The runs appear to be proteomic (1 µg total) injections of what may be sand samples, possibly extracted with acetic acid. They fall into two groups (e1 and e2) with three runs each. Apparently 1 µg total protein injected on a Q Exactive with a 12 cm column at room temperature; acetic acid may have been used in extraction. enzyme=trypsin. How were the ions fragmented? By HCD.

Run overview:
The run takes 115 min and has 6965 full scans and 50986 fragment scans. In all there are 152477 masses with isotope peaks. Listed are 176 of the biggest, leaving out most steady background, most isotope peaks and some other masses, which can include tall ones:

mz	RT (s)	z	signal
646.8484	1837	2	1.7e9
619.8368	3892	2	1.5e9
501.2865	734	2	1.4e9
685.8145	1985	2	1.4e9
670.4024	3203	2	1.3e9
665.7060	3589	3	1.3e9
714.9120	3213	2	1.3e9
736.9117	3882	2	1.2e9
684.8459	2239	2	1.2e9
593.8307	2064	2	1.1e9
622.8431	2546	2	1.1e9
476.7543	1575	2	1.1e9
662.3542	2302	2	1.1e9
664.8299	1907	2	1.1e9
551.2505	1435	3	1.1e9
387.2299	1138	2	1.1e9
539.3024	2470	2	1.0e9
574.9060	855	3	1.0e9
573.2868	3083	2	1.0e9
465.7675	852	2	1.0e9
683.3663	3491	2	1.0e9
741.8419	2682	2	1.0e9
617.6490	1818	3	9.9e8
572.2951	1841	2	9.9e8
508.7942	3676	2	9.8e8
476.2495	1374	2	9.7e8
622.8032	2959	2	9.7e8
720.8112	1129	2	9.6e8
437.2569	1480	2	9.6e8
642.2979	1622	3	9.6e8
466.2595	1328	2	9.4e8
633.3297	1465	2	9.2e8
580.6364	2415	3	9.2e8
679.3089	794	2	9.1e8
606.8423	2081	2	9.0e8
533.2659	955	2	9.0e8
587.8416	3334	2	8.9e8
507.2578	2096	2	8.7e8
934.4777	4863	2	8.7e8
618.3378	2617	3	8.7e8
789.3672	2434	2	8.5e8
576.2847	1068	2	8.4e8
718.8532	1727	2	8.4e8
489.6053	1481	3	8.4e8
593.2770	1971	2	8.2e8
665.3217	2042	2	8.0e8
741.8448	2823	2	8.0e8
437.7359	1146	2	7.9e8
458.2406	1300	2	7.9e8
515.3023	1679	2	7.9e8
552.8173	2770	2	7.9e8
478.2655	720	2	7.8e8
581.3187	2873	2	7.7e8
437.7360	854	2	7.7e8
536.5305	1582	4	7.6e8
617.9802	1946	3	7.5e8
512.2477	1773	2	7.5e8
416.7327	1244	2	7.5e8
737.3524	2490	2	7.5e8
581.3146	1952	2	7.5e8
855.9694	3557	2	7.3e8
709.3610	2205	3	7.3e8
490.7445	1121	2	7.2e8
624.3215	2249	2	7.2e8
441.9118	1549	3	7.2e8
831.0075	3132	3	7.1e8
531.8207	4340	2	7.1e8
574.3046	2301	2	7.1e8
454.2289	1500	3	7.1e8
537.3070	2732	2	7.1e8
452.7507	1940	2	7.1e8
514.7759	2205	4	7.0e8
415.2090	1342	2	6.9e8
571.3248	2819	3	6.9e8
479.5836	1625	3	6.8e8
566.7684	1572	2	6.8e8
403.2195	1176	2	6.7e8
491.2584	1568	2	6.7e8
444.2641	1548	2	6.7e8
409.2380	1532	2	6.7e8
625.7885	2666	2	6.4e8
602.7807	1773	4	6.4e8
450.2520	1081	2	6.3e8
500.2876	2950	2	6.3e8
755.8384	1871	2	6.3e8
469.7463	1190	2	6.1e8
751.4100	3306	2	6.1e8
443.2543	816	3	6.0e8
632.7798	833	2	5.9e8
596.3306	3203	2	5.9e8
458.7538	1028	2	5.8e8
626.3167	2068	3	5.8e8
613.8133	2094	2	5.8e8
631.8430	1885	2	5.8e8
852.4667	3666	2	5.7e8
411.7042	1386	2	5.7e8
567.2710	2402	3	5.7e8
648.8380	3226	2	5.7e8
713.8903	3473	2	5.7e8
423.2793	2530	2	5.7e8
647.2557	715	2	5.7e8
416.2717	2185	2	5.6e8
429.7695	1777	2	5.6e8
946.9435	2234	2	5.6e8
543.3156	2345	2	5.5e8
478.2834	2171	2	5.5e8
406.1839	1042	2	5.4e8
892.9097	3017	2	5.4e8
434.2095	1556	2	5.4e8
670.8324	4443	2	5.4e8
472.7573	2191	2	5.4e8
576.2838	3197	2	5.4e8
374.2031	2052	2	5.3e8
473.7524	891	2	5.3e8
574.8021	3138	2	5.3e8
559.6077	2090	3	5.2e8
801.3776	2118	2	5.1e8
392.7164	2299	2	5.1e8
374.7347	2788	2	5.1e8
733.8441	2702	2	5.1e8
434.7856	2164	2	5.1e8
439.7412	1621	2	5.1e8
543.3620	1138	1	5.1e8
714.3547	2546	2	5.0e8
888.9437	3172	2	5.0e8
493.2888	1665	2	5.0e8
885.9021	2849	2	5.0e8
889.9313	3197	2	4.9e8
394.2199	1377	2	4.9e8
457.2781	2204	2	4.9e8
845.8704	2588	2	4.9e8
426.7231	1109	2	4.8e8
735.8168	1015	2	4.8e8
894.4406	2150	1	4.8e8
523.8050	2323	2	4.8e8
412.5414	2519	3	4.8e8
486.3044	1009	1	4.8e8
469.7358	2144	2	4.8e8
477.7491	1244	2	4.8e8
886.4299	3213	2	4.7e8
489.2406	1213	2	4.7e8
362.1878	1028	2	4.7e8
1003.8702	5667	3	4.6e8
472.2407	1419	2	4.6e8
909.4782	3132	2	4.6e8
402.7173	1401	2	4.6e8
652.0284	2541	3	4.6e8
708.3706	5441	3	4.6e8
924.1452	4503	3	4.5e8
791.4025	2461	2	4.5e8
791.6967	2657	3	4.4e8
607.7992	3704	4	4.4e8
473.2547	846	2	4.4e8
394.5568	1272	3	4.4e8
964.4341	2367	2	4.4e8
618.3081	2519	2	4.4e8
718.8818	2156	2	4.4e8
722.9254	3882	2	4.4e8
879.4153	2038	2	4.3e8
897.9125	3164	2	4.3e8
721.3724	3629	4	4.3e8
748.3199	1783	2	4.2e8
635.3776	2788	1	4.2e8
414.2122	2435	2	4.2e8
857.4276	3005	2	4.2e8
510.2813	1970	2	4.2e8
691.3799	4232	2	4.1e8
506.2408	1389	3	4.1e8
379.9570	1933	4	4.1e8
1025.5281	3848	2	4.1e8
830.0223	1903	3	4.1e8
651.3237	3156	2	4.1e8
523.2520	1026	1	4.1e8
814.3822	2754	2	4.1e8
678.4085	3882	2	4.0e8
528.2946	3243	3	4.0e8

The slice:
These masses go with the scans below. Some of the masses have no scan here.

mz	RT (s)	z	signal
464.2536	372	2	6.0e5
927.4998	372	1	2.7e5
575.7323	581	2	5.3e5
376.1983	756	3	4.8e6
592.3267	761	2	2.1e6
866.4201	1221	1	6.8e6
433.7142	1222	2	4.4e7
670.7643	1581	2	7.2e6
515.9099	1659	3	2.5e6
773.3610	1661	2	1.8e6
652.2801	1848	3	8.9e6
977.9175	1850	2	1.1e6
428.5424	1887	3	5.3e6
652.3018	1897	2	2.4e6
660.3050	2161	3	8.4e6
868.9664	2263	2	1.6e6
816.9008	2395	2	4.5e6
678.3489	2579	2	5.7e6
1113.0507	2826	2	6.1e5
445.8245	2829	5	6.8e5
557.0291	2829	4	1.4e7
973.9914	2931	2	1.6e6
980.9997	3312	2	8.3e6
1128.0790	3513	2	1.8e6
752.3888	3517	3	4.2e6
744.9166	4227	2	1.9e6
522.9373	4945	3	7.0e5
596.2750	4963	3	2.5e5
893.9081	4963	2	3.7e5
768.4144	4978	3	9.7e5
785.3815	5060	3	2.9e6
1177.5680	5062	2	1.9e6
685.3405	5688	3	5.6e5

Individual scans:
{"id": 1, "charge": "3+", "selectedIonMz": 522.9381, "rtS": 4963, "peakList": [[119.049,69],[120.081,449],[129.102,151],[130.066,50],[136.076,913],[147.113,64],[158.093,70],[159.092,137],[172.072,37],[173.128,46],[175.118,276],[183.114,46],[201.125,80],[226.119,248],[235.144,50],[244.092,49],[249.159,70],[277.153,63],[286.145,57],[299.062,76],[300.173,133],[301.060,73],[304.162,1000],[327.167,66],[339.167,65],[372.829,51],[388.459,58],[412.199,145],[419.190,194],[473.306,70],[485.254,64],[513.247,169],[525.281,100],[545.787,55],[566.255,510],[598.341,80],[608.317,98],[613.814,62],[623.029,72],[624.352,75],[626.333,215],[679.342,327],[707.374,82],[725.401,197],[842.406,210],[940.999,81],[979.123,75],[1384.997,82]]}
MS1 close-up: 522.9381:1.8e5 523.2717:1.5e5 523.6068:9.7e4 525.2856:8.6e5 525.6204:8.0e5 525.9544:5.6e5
Best candidate: TPQWLVYLFDER, very strong
What each peak is: 175.118 -> y_1, 304.162 -> y_2, 419.190 -> y_3, 566.255 -> y_4, 679.342 -> y_5, 842.406 -> y_6, 327.167 -> b_3, 513.247 -> b_4, 626.333 -> b_5, 725.401 -> b_6, 158.093 -> y_1-NH3, 608.317 -> b_5-H2O, 485.254 -> a_4, 226.119 -> int(PQ), 249.159 -> int(YL-CO), 277.153 -> int(YL), 300.173 -> int(WL), 412.199 -> int(PQW), 525.281 -> int(PQWL), 624.352 -> int(PQWLV), 120.081 -> imm. F, 136.076 -> imm. Y, 159.092 -> imm. W

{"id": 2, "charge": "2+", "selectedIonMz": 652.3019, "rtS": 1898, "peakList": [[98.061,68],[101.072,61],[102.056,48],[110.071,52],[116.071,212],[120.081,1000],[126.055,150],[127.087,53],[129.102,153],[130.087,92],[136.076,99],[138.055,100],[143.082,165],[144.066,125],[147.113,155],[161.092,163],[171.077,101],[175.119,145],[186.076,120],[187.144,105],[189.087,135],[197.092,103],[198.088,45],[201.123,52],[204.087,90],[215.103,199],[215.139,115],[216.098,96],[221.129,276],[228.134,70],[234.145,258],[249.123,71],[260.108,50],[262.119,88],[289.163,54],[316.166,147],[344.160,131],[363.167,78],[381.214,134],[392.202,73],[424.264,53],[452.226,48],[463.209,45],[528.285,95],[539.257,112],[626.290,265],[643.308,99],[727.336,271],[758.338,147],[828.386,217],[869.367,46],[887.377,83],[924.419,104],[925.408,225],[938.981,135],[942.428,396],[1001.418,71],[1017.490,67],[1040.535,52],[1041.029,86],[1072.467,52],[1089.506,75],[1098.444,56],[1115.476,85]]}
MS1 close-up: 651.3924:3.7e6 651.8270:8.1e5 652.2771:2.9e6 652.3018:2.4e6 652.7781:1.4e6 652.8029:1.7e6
Best candidate: (ac)-ATFNTTSSYNR, very strong
What each peak is: 175.119 -> y_1, 289.163 -> y_2, 452.226 -> y_3, 539.257 -> y_4, 626.290 -> y_5, 727.336 -> y_6, 828.386 -> y_7, 942.428 -> y_8, 1089.506 -> y_9, 215.103 -> b_2, 924.419 -> y_8-H2O, 925.408 -> y_8-NH3, 463.209 -> y_8-NH3++, 1072.467 -> y_9-NH3, 197.092 -> b_2-H2O, 344.160 -> b_3-H2O, 198.088 -> int(NT-H2O), 216.098 -> int(NT), 221.129 -> int(TF-CO), 249.123 -> int(TF), 262.119 -> int(FN), 363.167 -> int(TFN), 120.081 -> imm. F, 136.076 -> imm. Y
Probable second peptide in the scan: STNNEDDFFSK/2 at m/z 652.28, with 147.113 -> y_1, 189.087 -> b_2, 234.145 -> y_2, 381.214 -> y_3, 528.285 -> y_4, 643.308 -> y_5, 758.338 -> y_6, 887.377 -> y_7, 1001.418 -> y_8

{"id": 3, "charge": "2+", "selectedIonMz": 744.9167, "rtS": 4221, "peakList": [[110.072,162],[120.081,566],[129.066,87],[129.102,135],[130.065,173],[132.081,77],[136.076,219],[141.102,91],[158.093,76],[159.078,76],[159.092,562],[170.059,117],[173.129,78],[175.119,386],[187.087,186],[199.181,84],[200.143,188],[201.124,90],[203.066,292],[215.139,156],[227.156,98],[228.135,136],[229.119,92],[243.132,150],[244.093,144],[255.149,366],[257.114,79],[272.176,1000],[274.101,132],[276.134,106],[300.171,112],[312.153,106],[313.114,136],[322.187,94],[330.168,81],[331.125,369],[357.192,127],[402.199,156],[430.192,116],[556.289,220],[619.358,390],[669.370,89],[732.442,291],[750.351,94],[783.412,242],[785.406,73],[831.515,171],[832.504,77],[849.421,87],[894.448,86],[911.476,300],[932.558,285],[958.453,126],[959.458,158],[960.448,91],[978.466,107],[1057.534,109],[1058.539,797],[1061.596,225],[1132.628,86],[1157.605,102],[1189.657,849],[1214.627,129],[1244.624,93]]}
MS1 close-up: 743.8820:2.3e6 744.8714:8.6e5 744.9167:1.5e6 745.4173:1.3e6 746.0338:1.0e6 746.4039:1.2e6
Best candidate: WIGAETVLPISFR, very strong
What each peak is: 175.119 -> y_1, 322.187 -> y_2, 619.358 -> y_5, 732.442 -> y_6, 831.515 -> y_7, 932.558 -> y_8, 1061.596 -> y_9, 1132.628 -> y_10, 1189.657 -> y_11, 300.171 -> b_2, 357.192 -> b_3, 158.093 -> y_1-NH3, 272.176 -> a_2, 129.066 -> int(GA), 173.129 -> int(TV-CO), 201.124 -> int(TV), 312.153 -> int(ETV-H2O), 330.168 -> int(ETV), 120.081 -> imm. F, 159.092 -> imm. W
Probable second peptide in the scan: SDAGVFQNLSFFR/2 at m/z 744.37, with 203.066 -> b_2, 274.101 -> b_3, 331.125 -> b_4, 430.192 -> b_5, 556.289 -> y_4, 669.370 -> y_5, 783.412 -> y_6, 911.476 -> y_7, 1058.539 -> y_8, 1157.605 -> y_9, 1214.627 -> y_10

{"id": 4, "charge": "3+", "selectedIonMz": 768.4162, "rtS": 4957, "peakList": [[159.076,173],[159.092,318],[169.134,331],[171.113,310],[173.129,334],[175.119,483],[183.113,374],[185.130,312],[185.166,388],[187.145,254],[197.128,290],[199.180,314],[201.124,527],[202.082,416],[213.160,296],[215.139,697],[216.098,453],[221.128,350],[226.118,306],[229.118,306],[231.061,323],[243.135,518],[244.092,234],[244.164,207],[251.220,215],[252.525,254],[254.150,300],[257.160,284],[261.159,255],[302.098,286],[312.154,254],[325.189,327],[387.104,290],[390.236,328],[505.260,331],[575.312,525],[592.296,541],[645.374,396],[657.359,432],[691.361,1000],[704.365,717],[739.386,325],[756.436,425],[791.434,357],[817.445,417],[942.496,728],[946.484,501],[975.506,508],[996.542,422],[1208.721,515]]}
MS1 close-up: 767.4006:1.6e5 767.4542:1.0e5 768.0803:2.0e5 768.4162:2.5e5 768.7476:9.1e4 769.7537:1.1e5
Best candidate: VTAINSAVEIDLTGQVVSDSVGK selected as M+1, strong
What each peak is: 390.236 -> y_4, 505.260 -> y_5, 592.296 -> y_6, 691.361 -> y_7, 975.506 -> y_10, 201.124 -> b_2, 657.359 -> b_7, 756.436 -> b_8, 183.113 -> b_2-H2O, 254.150 -> b_3-H2O, 739.386 -> b_8-NH3, 173.129 -> a_2, 244.164 -> a_3

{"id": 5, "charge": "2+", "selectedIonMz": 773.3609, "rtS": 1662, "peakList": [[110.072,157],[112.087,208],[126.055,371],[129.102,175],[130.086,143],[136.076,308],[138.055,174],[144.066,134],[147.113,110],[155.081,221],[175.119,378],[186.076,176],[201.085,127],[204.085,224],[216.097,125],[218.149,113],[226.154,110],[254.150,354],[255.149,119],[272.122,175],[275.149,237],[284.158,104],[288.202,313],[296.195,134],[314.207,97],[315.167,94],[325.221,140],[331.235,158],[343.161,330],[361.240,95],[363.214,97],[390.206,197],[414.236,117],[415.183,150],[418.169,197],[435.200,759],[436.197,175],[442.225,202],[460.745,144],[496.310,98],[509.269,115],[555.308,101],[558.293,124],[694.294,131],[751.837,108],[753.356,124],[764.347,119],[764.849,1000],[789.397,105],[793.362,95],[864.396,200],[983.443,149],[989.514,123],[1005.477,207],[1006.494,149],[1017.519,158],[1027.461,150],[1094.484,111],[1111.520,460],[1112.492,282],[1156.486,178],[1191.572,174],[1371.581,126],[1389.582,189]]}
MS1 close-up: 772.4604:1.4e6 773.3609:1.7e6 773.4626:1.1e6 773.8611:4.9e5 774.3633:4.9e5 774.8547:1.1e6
Best candidate: RYDQMVAYENTR, very strong
What each peak is: 175.119 -> y_1, 390.206 -> y_3, 753.356 -> y_6, 983.443 -> y_8, 1111.520 -> y_9, 1389.582 -> y_11, 435.200 -> b_3, 694.294 -> b_5, 793.362 -> b_6, 864.396 -> b_7, 1027.461 -> b_8, 1156.486 -> b_9, 1371.581 -> b_11, 1094.484 -> y_9-NH3, 418.169 -> b_3-NH3, 764.347 -> parent-H2O++, 764.849 -> parent-NH3++, 112.087 -> imm. R-NH3, 136.076 -> imm. Y

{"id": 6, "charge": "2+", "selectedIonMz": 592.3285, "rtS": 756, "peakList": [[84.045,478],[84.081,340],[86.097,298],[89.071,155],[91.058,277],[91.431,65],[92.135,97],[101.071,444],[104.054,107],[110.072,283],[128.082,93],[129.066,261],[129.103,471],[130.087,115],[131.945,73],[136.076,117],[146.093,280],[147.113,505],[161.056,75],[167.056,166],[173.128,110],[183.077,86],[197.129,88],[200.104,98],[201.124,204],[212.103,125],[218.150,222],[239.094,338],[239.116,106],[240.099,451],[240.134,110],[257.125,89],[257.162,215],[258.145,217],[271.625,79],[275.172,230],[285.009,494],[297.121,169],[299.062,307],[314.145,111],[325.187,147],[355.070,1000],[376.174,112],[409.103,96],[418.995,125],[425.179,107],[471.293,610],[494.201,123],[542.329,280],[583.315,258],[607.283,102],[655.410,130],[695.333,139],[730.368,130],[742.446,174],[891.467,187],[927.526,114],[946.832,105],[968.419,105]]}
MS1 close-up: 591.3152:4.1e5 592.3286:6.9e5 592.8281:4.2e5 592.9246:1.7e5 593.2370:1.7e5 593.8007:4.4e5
Best candidate: QQGQSIAPVQK, very strong
What each peak is: 147.113 -> y_1, 275.172 -> y_2, 471.293 -> y_4, 542.329 -> y_5, 655.410 -> y_6, 742.446 -> y_7, 927.526 -> y_9, 257.125 -> b_2, 314.145 -> b_3, 129.103 -> y_1-H2O, 130.087 -> y_1-NH3, 257.162 -> y_2-H2O, 258.145 -> y_2-NH3, 239.116 -> b_2-H2O, 240.099 -> b_2-NH3, 297.121 -> b_3-NH3, 425.179 -> b_4-NH3, 891.467 -> b_9-H2O, 101.071 -> a_1, 583.315 -> parent-H2O++, 325.187 -> int(PVQ), 84.045 -> imm. Q-NH3, 84.081 -> imm. K-NH3, 86.097 -> imm. L/I

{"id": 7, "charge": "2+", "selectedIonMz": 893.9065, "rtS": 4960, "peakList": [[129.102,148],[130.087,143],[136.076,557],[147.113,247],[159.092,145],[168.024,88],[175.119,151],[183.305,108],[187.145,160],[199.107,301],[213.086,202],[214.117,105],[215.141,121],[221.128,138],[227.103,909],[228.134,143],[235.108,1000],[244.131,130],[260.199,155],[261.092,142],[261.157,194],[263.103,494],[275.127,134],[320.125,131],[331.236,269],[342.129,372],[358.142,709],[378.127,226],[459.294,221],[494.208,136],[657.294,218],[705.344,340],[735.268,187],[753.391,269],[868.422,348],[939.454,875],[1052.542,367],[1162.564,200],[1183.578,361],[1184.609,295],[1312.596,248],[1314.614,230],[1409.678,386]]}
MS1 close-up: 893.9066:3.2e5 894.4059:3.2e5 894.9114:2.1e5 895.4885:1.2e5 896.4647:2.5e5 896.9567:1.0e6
Best candidate: DFDPEMLADMYQAIK, very strong
What each peak is: 147.113 -> y_1, 260.199 -> y_2, 331.236 -> y_3, 459.294 -> y_4, 753.391 -> y_6, 868.422 -> y_7, 939.454 -> y_8, 1052.542 -> y_9, 1183.578 -> y_10, 1409.678 -> y_12, 705.344 -> y_12++, 263.103 -> b_2, 378.127 -> b_3, 735.268 -> b_6, 129.102 -> y_1-H2O, 130.087 -> y_1-NH3, 235.108 -> a_2, 199.107 -> int(PE-CO), 213.086 -> int(DP), 227.103 -> int(PE), 261.092 -> int(EM), 342.129 -> int(DPE), 358.142 -> int(PEM), 494.208 -> int(MYQA), 657.294 -> int(PEMLAD), 136.076 -> imm. Y

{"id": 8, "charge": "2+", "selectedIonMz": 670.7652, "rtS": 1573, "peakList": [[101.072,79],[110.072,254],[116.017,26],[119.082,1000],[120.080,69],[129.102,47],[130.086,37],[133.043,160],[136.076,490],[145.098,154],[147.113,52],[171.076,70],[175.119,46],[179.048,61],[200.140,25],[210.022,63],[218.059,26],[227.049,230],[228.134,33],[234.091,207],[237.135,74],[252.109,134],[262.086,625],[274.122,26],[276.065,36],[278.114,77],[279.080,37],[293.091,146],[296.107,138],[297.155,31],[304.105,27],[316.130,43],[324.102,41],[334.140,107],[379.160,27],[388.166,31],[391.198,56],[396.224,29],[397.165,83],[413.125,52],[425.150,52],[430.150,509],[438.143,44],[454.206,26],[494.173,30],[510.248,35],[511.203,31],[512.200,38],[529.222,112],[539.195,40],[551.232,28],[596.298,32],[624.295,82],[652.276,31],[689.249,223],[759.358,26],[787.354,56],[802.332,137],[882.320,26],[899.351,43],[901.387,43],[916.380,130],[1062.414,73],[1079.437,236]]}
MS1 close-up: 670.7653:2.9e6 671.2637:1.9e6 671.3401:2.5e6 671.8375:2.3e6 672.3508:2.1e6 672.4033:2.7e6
Best candidate: TC(cam)YNLC(cam)VHNC(cam), very strong
What each peak is: 179.048 -> y_1, 293.091 -> y_2, 430.150 -> y_3, 529.222 -> y_4, 689.249 -> y_5, 802.332 -> y_6, 916.380 -> y_7, 1079.437 -> y_8, 262.086 -> b_2, 425.150 -> b_3, 539.195 -> b_4, 652.276 -> b_5, 276.065 -> y_2-NH3, 413.125 -> y_3-NH3, 899.351 -> y_7-NH3, 1062.414 -> y_8-NH3, 234.091 -> a_2, 200.140 -> int(NL-CO), 228.134 -> int(NL), 237.135 -> int(VH), 252.109 -> int(HN), 274.122 -> int(LC(cam)), 278.114 -> int(YN), 296.107 -> int(C(cam)Y-CO), 324.102 -> int(C(cam)Y), 388.166 -> int(NLC(cam)), 391.198 -> int(YNL), 397.165 -> int(C(cam)VH), 438.143 -> int(C(cam)YN), 510.248 -> int(LC(cam)VH), 551.232 -> int(C(cam)YNL), 110.072 -> imm. H, 133.043 -> imm. C(cam), 136.076 -> imm. Y

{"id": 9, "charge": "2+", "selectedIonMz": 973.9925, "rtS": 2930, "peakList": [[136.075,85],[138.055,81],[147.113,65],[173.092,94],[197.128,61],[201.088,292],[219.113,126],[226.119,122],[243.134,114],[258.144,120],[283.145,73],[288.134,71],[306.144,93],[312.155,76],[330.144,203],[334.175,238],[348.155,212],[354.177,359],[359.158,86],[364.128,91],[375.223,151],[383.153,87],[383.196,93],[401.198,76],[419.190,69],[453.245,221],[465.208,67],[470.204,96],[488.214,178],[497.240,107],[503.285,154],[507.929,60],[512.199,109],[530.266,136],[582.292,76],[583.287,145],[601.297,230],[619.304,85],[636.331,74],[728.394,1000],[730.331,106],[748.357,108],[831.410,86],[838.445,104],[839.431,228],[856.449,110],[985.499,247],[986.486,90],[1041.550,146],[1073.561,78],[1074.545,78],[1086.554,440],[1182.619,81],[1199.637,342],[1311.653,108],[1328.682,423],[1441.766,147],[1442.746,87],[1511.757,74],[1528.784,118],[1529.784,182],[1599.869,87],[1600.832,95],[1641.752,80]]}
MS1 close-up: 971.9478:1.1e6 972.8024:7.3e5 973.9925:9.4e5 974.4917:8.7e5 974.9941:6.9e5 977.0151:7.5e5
Best candidate: EAFASLELTEQPQQVEK, very strong
What each peak is: 147.113 -> y_1, 375.223 -> y_3, 503.285 -> y_4, 728.394 -> y_6, 856.449 -> y_7, 985.499 -> y_8, 1086.554 -> y_9, 1199.637 -> y_10, 1328.682 -> y_11, 1441.766 -> y_12, 1528.784 -> y_13, 201.088 -> b_2, 348.155 -> b_3, 419.190 -> b_4, 619.304 -> b_6, 748.357 -> b_7, 258.144 -> y_2-H2O, 838.445 -> y_7-H2O, 839.431 -> y_7-NH3, 1182.619 -> y_10-NH3, 1311.653 -> y_11-NH3, 1511.757 -> y_13-NH3, 330.144 -> b_3-H2O, 488.214 -> b_5-H2O, 601.297 -> b_6-H2O, 730.331 -> b_7-H2O, 173.092 -> a_2, 219.113 -> int(AF), 226.119 -> int(QP), 243.134 -> int(LE), 288.134 -> int(FAS-H2O), 306.144 -> int(FAS), 354.177 -> int(QPQ), 359.158 -> int(TEQ), 453.245 -> int(PQQV), 582.292 -> int(PQQVE), 1529.784 -> y_13 M+1

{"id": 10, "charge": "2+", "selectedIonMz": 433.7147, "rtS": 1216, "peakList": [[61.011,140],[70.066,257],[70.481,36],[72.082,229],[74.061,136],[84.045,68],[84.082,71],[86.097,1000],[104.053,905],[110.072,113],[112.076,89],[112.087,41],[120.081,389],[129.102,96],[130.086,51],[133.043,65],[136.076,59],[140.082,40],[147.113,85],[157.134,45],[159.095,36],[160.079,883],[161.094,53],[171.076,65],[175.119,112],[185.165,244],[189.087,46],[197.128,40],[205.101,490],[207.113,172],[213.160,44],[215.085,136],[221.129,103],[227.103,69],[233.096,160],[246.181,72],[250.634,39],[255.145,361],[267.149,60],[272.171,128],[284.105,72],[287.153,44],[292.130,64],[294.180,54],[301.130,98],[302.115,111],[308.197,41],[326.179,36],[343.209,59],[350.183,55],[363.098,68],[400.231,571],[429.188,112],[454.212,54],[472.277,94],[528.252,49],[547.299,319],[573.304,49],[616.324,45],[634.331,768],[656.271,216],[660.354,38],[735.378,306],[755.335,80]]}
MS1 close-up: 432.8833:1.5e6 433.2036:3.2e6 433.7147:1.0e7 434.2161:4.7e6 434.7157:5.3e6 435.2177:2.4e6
Best candidate: MTSFGAPR, very strong
What each peak is: 175.119 -> y_1, 272.171 -> y_2, 343.209 -> y_3, 400.231 -> y_4, 547.299 -> y_5, 634.331 -> y_6, 735.378 -> y_7, 233.096 -> b_2, 255.145 -> y_2-NH3, 326.179 -> y_3-NH3, 616.324 -> y_6-H2O, 215.085 -> b_2-H2O, 302.115 -> b_3-H2O, 205.101 -> a_2, 292.130 -> a_3, 161.094 -> int(TS-CO), 171.076 -> int(TS-H2O), 189.087 -> int(TS), 70.066 -> imm. P, 74.061 -> imm. T, 104.053 -> imm. M, 112.087 -> imm. R-NH3, 120.081 -> imm. F

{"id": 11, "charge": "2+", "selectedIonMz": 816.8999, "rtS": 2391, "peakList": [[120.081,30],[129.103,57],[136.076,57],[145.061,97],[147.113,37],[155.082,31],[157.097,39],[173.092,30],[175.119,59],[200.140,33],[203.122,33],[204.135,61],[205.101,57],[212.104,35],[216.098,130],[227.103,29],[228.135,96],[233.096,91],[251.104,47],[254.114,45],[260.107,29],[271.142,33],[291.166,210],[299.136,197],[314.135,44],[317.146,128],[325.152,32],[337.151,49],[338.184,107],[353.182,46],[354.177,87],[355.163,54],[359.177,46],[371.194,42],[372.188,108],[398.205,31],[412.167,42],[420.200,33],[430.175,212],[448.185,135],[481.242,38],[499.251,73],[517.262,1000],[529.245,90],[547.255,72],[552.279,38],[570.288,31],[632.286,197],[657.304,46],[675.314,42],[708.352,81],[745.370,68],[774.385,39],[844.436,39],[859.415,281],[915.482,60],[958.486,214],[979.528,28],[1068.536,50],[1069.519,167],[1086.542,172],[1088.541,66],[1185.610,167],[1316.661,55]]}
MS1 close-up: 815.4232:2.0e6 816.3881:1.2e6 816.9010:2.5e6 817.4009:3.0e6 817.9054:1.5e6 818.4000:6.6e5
Best candidate: SGATMVQVNIDPESGK, very strong
What each peak is: 147.113 -> y_1, 204.135 -> y_2, 291.166 -> y_3, 517.262 -> y_5, 632.286 -> y_6, 745.370 -> y_7, 859.415 -> y_8, 958.486 -> y_9, 1086.542 -> y_10, 1185.610 -> y_11, 1316.661 -> y_12, 145.061 -> b_2, 216.098 -> b_3, 317.146 -> b_4, 448.185 -> b_5, 547.255 -> b_6, 675.314 -> b_7, 774.385 -> b_8, 129.103 -> y_1-H2O, 499.251 -> y_5-H2O, 1068.536 -> y_10-H2O, 1069.519 -> y_10-NH3, 299.136 -> b_4-H2O, 430.175 -> b_5-H2O, 529.245 -> b_6-H2O, 657.304 -> b_7-H2O, 155.082 -> int(AT-H2O), 173.092 -> int(AT), 200.140 -> int(VQ-CO), 205.101 -> int(TM-CO), 227.103 -> int(PE), 228.135 -> int(VQ), 233.096 -> int(TM), 314.135 -> int(PES), 359.177 -> int(MVQ)

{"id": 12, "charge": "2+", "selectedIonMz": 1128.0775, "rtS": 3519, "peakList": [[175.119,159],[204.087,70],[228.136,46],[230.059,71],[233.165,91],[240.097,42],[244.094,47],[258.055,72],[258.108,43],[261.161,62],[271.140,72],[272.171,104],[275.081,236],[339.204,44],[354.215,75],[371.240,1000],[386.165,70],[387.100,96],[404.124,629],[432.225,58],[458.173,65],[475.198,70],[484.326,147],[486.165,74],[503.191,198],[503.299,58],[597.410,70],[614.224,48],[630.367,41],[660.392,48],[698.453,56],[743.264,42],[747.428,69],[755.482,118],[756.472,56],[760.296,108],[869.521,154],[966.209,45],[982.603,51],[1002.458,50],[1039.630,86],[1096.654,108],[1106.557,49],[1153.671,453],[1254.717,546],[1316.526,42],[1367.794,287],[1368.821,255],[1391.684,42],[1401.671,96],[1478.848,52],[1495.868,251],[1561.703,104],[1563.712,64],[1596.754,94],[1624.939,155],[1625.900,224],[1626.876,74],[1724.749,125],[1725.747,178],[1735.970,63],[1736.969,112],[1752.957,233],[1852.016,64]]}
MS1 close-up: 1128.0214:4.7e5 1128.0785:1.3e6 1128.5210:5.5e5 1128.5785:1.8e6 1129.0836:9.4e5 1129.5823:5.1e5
Best candidate: C(cam)NEVQEQLTGGGLNGTLIPVR, very strong
What each peak is: 175.119 -> y_1, 371.240 -> y_3, 484.326 -> y_4, 597.410 -> y_5, 698.453 -> y_6, 755.482 -> y_7, 869.521 -> y_8, 982.603 -> y_9, 1039.630 -> y_10, 1096.654 -> y_11, 1153.671 -> y_12, 1254.717 -> y_13, 1367.794 -> y_14, 1495.868 -> y_15, 1752.957 -> y_17, 1852.016 -> y_18, 275.081 -> b_2, 404.124 -> b_3, 503.191 -> b_4, 760.296 -> b_6, 354.215 -> y_3-NH3, 1478.848 -> y_15-NH3, 258.055 -> b_2-NH3, 387.100 -> b_3-NH3, 486.165 -> b_4-NH3, 614.224 -> b_5-NH3, 743.264 -> b_6-NH3, 475.198 -> a_4, 228.136 -> int(VQ), 240.097 -> int(QE-H2O), 244.094 -> int(NE), 258.108 -> int(QE), 386.165 -> int(QEQ)

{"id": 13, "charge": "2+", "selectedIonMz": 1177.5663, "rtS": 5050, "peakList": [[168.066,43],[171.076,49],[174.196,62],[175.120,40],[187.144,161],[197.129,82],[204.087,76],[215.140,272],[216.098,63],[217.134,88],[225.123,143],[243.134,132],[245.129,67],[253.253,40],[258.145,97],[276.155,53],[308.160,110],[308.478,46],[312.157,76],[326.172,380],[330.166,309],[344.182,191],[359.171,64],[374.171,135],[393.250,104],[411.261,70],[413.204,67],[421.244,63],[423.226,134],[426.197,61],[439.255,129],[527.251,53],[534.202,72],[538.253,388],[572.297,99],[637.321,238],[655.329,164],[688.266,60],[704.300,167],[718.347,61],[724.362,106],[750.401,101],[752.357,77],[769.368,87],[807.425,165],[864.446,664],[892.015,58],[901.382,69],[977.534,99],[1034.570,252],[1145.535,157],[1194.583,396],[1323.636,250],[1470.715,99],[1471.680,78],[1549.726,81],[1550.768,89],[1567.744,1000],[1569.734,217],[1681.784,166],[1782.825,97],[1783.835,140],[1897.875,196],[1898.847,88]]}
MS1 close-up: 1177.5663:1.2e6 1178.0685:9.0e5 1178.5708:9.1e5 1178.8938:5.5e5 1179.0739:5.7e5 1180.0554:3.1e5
Best candidate: ELTLDTNPFEC(cam)GIGGLVDFEK, very strong
What each peak is: 276.155 -> y_2, 423.226 -> y_3, 538.253 -> y_4, 637.321 -> y_5, 750.401 -> y_6, 807.425 -> y_7, 864.446 -> y_8, 977.534 -> y_9, 1034.570 -> y_10, 1194.583 -> y_11, 1323.636 -> y_12, 1470.715 -> y_13, 1567.744 -> y_14, 1681.784 -> y_15, 1782.825 -> y_16, 1897.875 -> y_17, 243.134 -> b_2, 344.182 -> b_3, 572.297 -> b_5, 258.145 -> y_2-H2O, 1549.726 -> y_14-H2O, 225.123 -> b_2-H2O, 326.172 -> b_3-H2O, 439.255 -> b_4-H2O, 655.329 -> b_6-H2O, 769.368 -> b_7-H2O, 215.140 -> a_2, 216.098 -> int(TN), 217.134 -> int(PF-CO), 245.129 -> int(PF), 312.157 -> int(TLD-H2O), 330.166 -> int(TLD), 359.171 -> int(NPF), 374.171 -> int(PFE), 534.202 -> int(PFEC(cam)), 1783.835 -> y_16 M+1

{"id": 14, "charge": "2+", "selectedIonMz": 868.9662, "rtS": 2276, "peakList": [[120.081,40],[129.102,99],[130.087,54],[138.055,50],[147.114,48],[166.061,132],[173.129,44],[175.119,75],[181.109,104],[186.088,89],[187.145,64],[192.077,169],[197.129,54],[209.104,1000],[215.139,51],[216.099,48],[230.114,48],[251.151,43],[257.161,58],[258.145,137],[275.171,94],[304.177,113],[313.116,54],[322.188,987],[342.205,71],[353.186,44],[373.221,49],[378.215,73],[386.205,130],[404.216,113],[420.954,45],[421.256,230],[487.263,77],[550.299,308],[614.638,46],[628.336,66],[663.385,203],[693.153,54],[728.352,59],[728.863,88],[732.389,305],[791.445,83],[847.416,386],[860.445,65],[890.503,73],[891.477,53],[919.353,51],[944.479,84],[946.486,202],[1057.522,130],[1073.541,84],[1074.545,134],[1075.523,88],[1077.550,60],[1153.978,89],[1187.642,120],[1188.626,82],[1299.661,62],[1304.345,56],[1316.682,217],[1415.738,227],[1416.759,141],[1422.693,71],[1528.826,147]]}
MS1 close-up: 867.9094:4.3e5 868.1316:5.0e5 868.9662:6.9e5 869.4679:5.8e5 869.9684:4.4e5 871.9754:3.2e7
Best candidate: unassigned

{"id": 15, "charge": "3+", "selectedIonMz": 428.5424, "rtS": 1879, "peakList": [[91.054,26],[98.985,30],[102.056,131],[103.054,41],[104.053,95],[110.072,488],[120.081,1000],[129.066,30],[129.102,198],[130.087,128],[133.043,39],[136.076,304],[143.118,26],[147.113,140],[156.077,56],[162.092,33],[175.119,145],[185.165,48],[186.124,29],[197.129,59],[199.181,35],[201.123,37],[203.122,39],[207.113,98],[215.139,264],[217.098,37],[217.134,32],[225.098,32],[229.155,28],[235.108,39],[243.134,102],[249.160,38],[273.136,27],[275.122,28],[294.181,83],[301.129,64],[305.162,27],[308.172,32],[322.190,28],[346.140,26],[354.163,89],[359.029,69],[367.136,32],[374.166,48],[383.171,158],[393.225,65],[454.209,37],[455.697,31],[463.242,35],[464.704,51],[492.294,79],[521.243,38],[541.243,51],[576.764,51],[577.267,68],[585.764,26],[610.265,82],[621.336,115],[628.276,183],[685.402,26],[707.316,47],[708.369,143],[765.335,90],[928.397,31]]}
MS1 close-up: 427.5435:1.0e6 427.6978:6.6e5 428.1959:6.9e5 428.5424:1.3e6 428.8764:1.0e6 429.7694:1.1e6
Best candidate: LELYHSSC(cam)FK, very strong
What each peak is: 147.113 -> y_1, 294.181 -> y_2, 454.209 -> y_3, 541.243 -> y_4, 628.276 -> y_5, 765.335 -> y_6, 383.171 -> y_6++, 928.397 -> y_7, 464.704 -> y_7++, 521.243 -> y_8++, 585.764 -> y_9++, 243.134 -> b_2, 129.102 -> y_1-H2O, 130.087 -> y_1-NH3, 610.265 -> y_5-H2O, 374.166 -> y_6-H2O++, 455.697 -> y_7-H2O++, 576.764 -> y_9-H2O++, 215.139 -> a_2, 225.098 -> int(HS), 273.136 -> int(YH-CO), 301.129 -> int(YH), 102.056 -> imm. E, 110.072 -> imm. H, 120.081 -> imm. F, 133.043 -> imm. C(cam), 136.076 -> imm. Y, 577.267 -> y_9-H2O++ M+1

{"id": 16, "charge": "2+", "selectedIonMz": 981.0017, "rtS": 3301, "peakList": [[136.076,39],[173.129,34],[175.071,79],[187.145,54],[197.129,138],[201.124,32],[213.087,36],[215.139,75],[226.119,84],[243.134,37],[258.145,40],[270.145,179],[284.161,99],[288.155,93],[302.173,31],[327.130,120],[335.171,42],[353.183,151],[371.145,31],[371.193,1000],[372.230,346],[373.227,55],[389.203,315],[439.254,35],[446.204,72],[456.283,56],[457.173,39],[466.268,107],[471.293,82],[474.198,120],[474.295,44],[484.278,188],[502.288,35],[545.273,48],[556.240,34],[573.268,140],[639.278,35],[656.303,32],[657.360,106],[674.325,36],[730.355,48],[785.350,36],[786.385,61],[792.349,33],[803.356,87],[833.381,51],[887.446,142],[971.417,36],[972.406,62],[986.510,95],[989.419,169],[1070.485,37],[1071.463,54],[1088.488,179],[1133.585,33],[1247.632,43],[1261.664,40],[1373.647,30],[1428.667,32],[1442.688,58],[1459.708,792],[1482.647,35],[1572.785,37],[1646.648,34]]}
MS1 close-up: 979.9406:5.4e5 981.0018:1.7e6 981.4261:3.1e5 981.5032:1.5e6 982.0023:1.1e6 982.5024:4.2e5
Best candidate: SSLTIPDNFVTEGEVPQK, very strong
What each peak is: 372.230 -> y_3, 471.293 -> y_4, 657.360 -> y_6, 887.446 -> y_8, 986.510 -> y_9, 1133.585 -> y_10, 1247.632 -> y_11, 1459.708 -> y_13, 730.355 -> y_13++, 1572.785 -> y_14, 175.071 -> b_2, 288.155 -> b_3, 389.203 -> b_4, 502.288 -> b_5, 258.145 -> y_2-NH3, 1442.688 -> y_13-NH3, 270.145 -> b_3-H2O, 371.193 -> b_4-H2O, 484.278 -> b_5-H2O, 474.295 -> a_5, 173.129 -> int(SL-CO), 187.145 -> int(LT-CO), 197.129 -> int(VP), 201.124 -> int(SL), 213.087 -> int(PD), 215.139 -> int(LT), 226.119 -> int(PQ), 284.161 -> int(SLT-H2O), 302.173 -> int(SLT), 327.130 -> int(PDN), 474.198 -> int(PDNF), 573.268 -> int(PDNFV)

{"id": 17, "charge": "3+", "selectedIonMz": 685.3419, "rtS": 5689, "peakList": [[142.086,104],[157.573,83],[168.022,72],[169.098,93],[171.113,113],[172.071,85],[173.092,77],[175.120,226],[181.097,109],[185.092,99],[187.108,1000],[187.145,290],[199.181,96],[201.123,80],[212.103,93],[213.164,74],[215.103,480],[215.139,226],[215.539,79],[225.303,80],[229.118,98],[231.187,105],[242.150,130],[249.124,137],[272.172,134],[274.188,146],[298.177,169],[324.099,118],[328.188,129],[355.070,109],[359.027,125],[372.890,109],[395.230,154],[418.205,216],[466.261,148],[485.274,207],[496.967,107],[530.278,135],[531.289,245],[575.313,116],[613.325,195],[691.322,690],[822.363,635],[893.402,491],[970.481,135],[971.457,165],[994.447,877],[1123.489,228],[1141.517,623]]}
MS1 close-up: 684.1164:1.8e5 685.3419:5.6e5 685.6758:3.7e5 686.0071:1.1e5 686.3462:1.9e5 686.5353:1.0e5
Best candidate: DVITTLGNVFTAMC(cam)LNER, very strong
What each peak is: 175.120 -> y_1, 418.205 -> y_3, 531.289 -> y_4, 691.322 -> y_5, 822.363 -> y_6, 893.402 -> y_7, 994.447 -> y_8, 1141.517 -> y_9, 215.103 -> b_2, 328.188 -> b_3, 530.278 -> b_5, 187.108 -> a_2, 171.113 -> int(LG), 172.071 -> int(GN), 173.092 -> int(TA), 187.145 -> int(IT-CO), 215.139 -> int(IT), 249.124 -> int(FT)

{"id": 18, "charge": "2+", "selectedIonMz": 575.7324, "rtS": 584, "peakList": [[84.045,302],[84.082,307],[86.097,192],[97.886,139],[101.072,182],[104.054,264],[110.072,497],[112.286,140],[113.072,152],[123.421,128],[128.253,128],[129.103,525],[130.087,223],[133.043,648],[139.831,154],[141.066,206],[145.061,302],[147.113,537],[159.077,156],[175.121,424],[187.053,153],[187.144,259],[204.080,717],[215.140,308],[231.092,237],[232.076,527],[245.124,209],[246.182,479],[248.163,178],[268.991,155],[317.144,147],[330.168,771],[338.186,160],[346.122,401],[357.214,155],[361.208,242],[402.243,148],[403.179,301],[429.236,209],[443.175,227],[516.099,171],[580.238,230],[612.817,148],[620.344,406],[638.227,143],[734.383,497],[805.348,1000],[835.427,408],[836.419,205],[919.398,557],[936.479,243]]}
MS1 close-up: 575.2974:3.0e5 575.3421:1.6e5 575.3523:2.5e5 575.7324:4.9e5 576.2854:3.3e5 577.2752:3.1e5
Best candidate: C(cam)ANPQC(cam)MNR, very strong
What each peak is: 175.121 -> y_1, 580.238 -> y_4, 805.348 -> y_6, 403.179 -> y_6++, 919.398 -> y_7, 232.076 -> b_2, 346.122 -> b_3, 443.175 -> b_4, 133.043 -> a_1, 204.080 -> a_2, 84.045 -> imm. Q-NH3, 101.072 -> imm. Q, 104.054 -> imm. M

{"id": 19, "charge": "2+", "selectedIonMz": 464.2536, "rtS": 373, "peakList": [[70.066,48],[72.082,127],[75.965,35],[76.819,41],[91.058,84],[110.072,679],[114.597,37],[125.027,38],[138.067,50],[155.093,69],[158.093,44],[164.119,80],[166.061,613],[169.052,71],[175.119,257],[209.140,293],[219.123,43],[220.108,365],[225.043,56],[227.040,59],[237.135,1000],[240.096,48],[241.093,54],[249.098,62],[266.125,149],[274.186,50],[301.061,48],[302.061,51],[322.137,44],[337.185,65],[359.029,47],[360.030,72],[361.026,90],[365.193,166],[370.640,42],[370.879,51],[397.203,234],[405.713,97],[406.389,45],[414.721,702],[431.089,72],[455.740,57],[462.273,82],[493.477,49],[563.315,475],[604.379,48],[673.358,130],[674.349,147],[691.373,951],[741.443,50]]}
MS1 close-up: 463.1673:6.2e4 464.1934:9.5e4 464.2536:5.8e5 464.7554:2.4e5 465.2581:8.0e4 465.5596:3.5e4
Best candidate: VHQTTSVR, very strong
What each peak is: 175.119 -> y_1, 274.186 -> y_2, 563.315 -> y_5, 691.373 -> y_6, 414.721 -> y_7++, 237.135 -> b_2, 365.193 -> b_3, 158.093 -> y_1-NH3, 673.358 -> y_6-H2O, 674.349 -> y_6-NH3, 337.185 -> y_6-H2O++, 405.713 -> y_7-H2O++, 219.123 -> b_2-H2O, 209.140 -> a_2, 455.740 -> parent-NH3++, 266.125 -> int(HQ), 72.082 -> imm. V, 110.072 -> imm. H

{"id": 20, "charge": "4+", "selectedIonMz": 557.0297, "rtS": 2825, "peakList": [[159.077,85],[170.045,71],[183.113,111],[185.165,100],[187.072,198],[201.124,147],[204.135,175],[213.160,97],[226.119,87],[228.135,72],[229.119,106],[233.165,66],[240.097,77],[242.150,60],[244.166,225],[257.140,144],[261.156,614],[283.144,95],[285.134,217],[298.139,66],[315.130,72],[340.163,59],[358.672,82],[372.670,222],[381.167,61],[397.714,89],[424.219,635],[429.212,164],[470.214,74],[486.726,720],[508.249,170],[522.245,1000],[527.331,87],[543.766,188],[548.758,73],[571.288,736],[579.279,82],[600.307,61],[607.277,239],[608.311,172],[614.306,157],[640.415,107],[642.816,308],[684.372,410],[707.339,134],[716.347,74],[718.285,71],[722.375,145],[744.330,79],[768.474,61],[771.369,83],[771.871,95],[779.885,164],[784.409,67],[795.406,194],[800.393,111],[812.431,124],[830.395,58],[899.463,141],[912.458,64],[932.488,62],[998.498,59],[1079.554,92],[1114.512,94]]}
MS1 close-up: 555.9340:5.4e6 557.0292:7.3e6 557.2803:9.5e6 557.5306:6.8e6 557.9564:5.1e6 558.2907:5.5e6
Best candidate: HFNAHHLDAALGEQLFYGGK, very strong
What each peak is: 204.135 -> y_2, 261.156 -> y_3, 424.219 -> y_4, 571.288 -> y_5, 684.372 -> y_6, 812.431 -> y_7, 998.498 -> y_9, 285.134 -> b_2, 470.214 -> b_4, 607.277 -> b_5, 744.330 -> b_6, 372.670 -> b_6++, 429.212 -> b_7++, 486.726 -> b_8++, 522.245 -> b_9++, 1114.512 -> b_10, 614.306 -> b_11++, 642.816 -> b_12++, 707.339 -> b_13++, 771.369 -> b_14++, 795.406 -> y_7-NH3, 381.167 -> b_3-H2O, 548.758 -> b_10-H2O++, 257.140 -> a_2, 579.279 -> a_5, 159.077 -> int(DA-CO), 187.072 -> int(DA), 201.124 -> int(LD-CO), 229.119 -> int(LD), 242.150 -> int(QL), 315.130 -> int(GEQ), 771.871 -> b_14++ M+1

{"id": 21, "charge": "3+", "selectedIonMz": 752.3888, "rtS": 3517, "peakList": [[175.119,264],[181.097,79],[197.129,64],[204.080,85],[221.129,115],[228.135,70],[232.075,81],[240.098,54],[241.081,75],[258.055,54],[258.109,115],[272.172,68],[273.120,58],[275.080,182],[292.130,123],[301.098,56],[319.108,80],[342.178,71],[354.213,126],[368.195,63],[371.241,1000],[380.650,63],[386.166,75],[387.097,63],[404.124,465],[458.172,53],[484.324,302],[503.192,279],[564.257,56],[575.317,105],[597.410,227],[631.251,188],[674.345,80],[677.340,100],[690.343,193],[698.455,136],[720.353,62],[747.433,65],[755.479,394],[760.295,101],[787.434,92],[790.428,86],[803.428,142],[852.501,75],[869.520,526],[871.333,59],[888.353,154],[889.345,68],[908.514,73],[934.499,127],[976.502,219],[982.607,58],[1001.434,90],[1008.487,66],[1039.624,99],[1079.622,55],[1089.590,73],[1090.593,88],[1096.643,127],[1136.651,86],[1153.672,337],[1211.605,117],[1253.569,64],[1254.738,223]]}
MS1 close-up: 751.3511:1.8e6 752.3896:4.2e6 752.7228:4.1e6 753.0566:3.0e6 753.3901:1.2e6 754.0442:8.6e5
The same neutral mass as scan 12, in a different charge state and at about the same time. Shared peaks include scan 12's y_5, y_6, y_7, y_8, y_9, y_10, y_11 and y_12.
Best candidate: C(cam)NEVQEQLTGGGLNGTLIPVR, very strong
What each peak is: 175.119 -> y_1, 371.241 -> y_3, 484.324 -> y_4, 597.410 -> y_5, 698.455 -> y_6, 755.479 -> y_7, 869.520 -> y_8, 982.607 -> y_9, 1039.624 -> y_10, 1096.643 -> y_11, 1153.672 -> y_12, 275.080 -> b_2, 404.124 -> b_3, 503.192 -> b_4, 631.251 -> b_5, 760.295 -> b_6, 888.353 -> b_7, 1001.434 -> b_8, 354.213 -> y_3-NH3, 852.501 -> y_8-NH3, 1079.622 -> y_11-NH3, 1136.651 -> y_12-NH3, 258.055 -> b_2-NH3, 387.097 -> b_3-NH3, 871.333 -> b_7-NH3, 197.129 -> int(PV), 228.135 -> int(VQ), 240.098 -> int(QE-H2O), 258.109 -> int(QE), 273.120 -> int(NGT), 386.166 -> int(QEQ)
Probable second peptide in the scan: VNQAIWLLC(cam)TGAR/2 at m/z 751.40, with 342.178 -> b_3, 564.257 -> y_5, 677.340 -> y_6, 790.428 -> y_7, 976.502 -> y_8, 1089.590 -> y_9

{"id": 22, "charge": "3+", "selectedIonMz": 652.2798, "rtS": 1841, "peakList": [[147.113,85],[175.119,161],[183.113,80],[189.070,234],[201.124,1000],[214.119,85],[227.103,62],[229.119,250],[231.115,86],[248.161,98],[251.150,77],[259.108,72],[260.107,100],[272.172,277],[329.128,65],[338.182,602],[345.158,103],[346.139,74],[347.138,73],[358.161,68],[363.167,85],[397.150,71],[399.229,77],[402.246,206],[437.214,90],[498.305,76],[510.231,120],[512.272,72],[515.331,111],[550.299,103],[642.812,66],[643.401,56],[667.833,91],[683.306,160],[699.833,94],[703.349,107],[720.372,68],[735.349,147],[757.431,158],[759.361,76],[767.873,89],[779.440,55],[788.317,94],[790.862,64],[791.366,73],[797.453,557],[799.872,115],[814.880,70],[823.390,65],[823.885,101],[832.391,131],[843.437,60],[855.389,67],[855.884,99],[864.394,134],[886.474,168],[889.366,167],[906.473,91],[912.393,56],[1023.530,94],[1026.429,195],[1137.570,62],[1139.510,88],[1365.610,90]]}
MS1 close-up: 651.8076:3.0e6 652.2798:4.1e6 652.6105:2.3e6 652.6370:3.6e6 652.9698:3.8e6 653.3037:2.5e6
Best candidate: MGASENPELHTYDGDYR, very strong
What each peak is: 175.119 -> y_1, 338.182 -> y_2, 510.231 -> y_4, 788.317 -> y_6, 889.366 -> y_7, 1026.429 -> y_8, 1139.510 -> y_9, 1365.610 -> y_11, 683.306 -> y_11++, 912.393 -> y_16++, 189.070 -> b_2, 260.107 -> b_3, 347.138 -> b_4, 329.128 -> b_4-H2O

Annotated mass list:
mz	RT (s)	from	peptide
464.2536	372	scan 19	VHQTTSVR
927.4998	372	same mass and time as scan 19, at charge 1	VHQTTSVR
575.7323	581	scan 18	C(cam)ANPQC(cam)MNR
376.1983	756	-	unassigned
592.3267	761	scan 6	QQGQSIAPVQK
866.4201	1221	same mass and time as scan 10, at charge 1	MTSFGAPR
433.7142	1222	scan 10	MTSFGAPR
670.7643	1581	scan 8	TC(cam)YNLC(cam)VHNC(cam)
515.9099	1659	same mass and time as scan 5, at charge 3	RYDQMVAYENTR
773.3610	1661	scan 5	RYDQMVAYENTR
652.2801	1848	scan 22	MGASENPELHTYDGDYR
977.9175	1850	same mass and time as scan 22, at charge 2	MGASENPELHTYDGDYR
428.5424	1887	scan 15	LELYHSSC(cam)FK
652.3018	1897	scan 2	(ac)-ATFNTTSSYNR
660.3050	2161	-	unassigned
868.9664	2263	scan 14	unassigned
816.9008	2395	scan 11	SGATMVQVNIDPESGK
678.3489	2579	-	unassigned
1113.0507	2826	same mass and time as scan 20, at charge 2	HFNAHHLDAALGEQLFYGGK
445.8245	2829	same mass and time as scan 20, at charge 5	HFNAHHLDAALGEQLFYGGK
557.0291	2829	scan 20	HFNAHHLDAALGEQLFYGGK
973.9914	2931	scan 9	EAFASLELTEQPQQVEK
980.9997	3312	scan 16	SSLTIPDNFVTEGEVPQK
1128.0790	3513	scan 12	C(cam)NEVQEQLTGGGLNGTLIPVR
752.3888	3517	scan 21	C(cam)NEVQEQLTGGGLNGTLIPVR
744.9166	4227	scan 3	WIGAETVLPISFR
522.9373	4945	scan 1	TPQWLVYLFDER
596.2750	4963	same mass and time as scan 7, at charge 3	DFDPEMLADMYQAIK
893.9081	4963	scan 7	DFDPEMLADMYQAIK
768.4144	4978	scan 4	VTAINSAVEIDLTGQVVSDSVGK selected as M+1
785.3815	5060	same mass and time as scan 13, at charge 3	ELTLDTNPFEC(cam)GIGGLVDFEK
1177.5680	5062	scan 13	ELTLDTNPFEC(cam)GIGGLVDFEK
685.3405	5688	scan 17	DVITTLGNVFTAMC(cam)LNER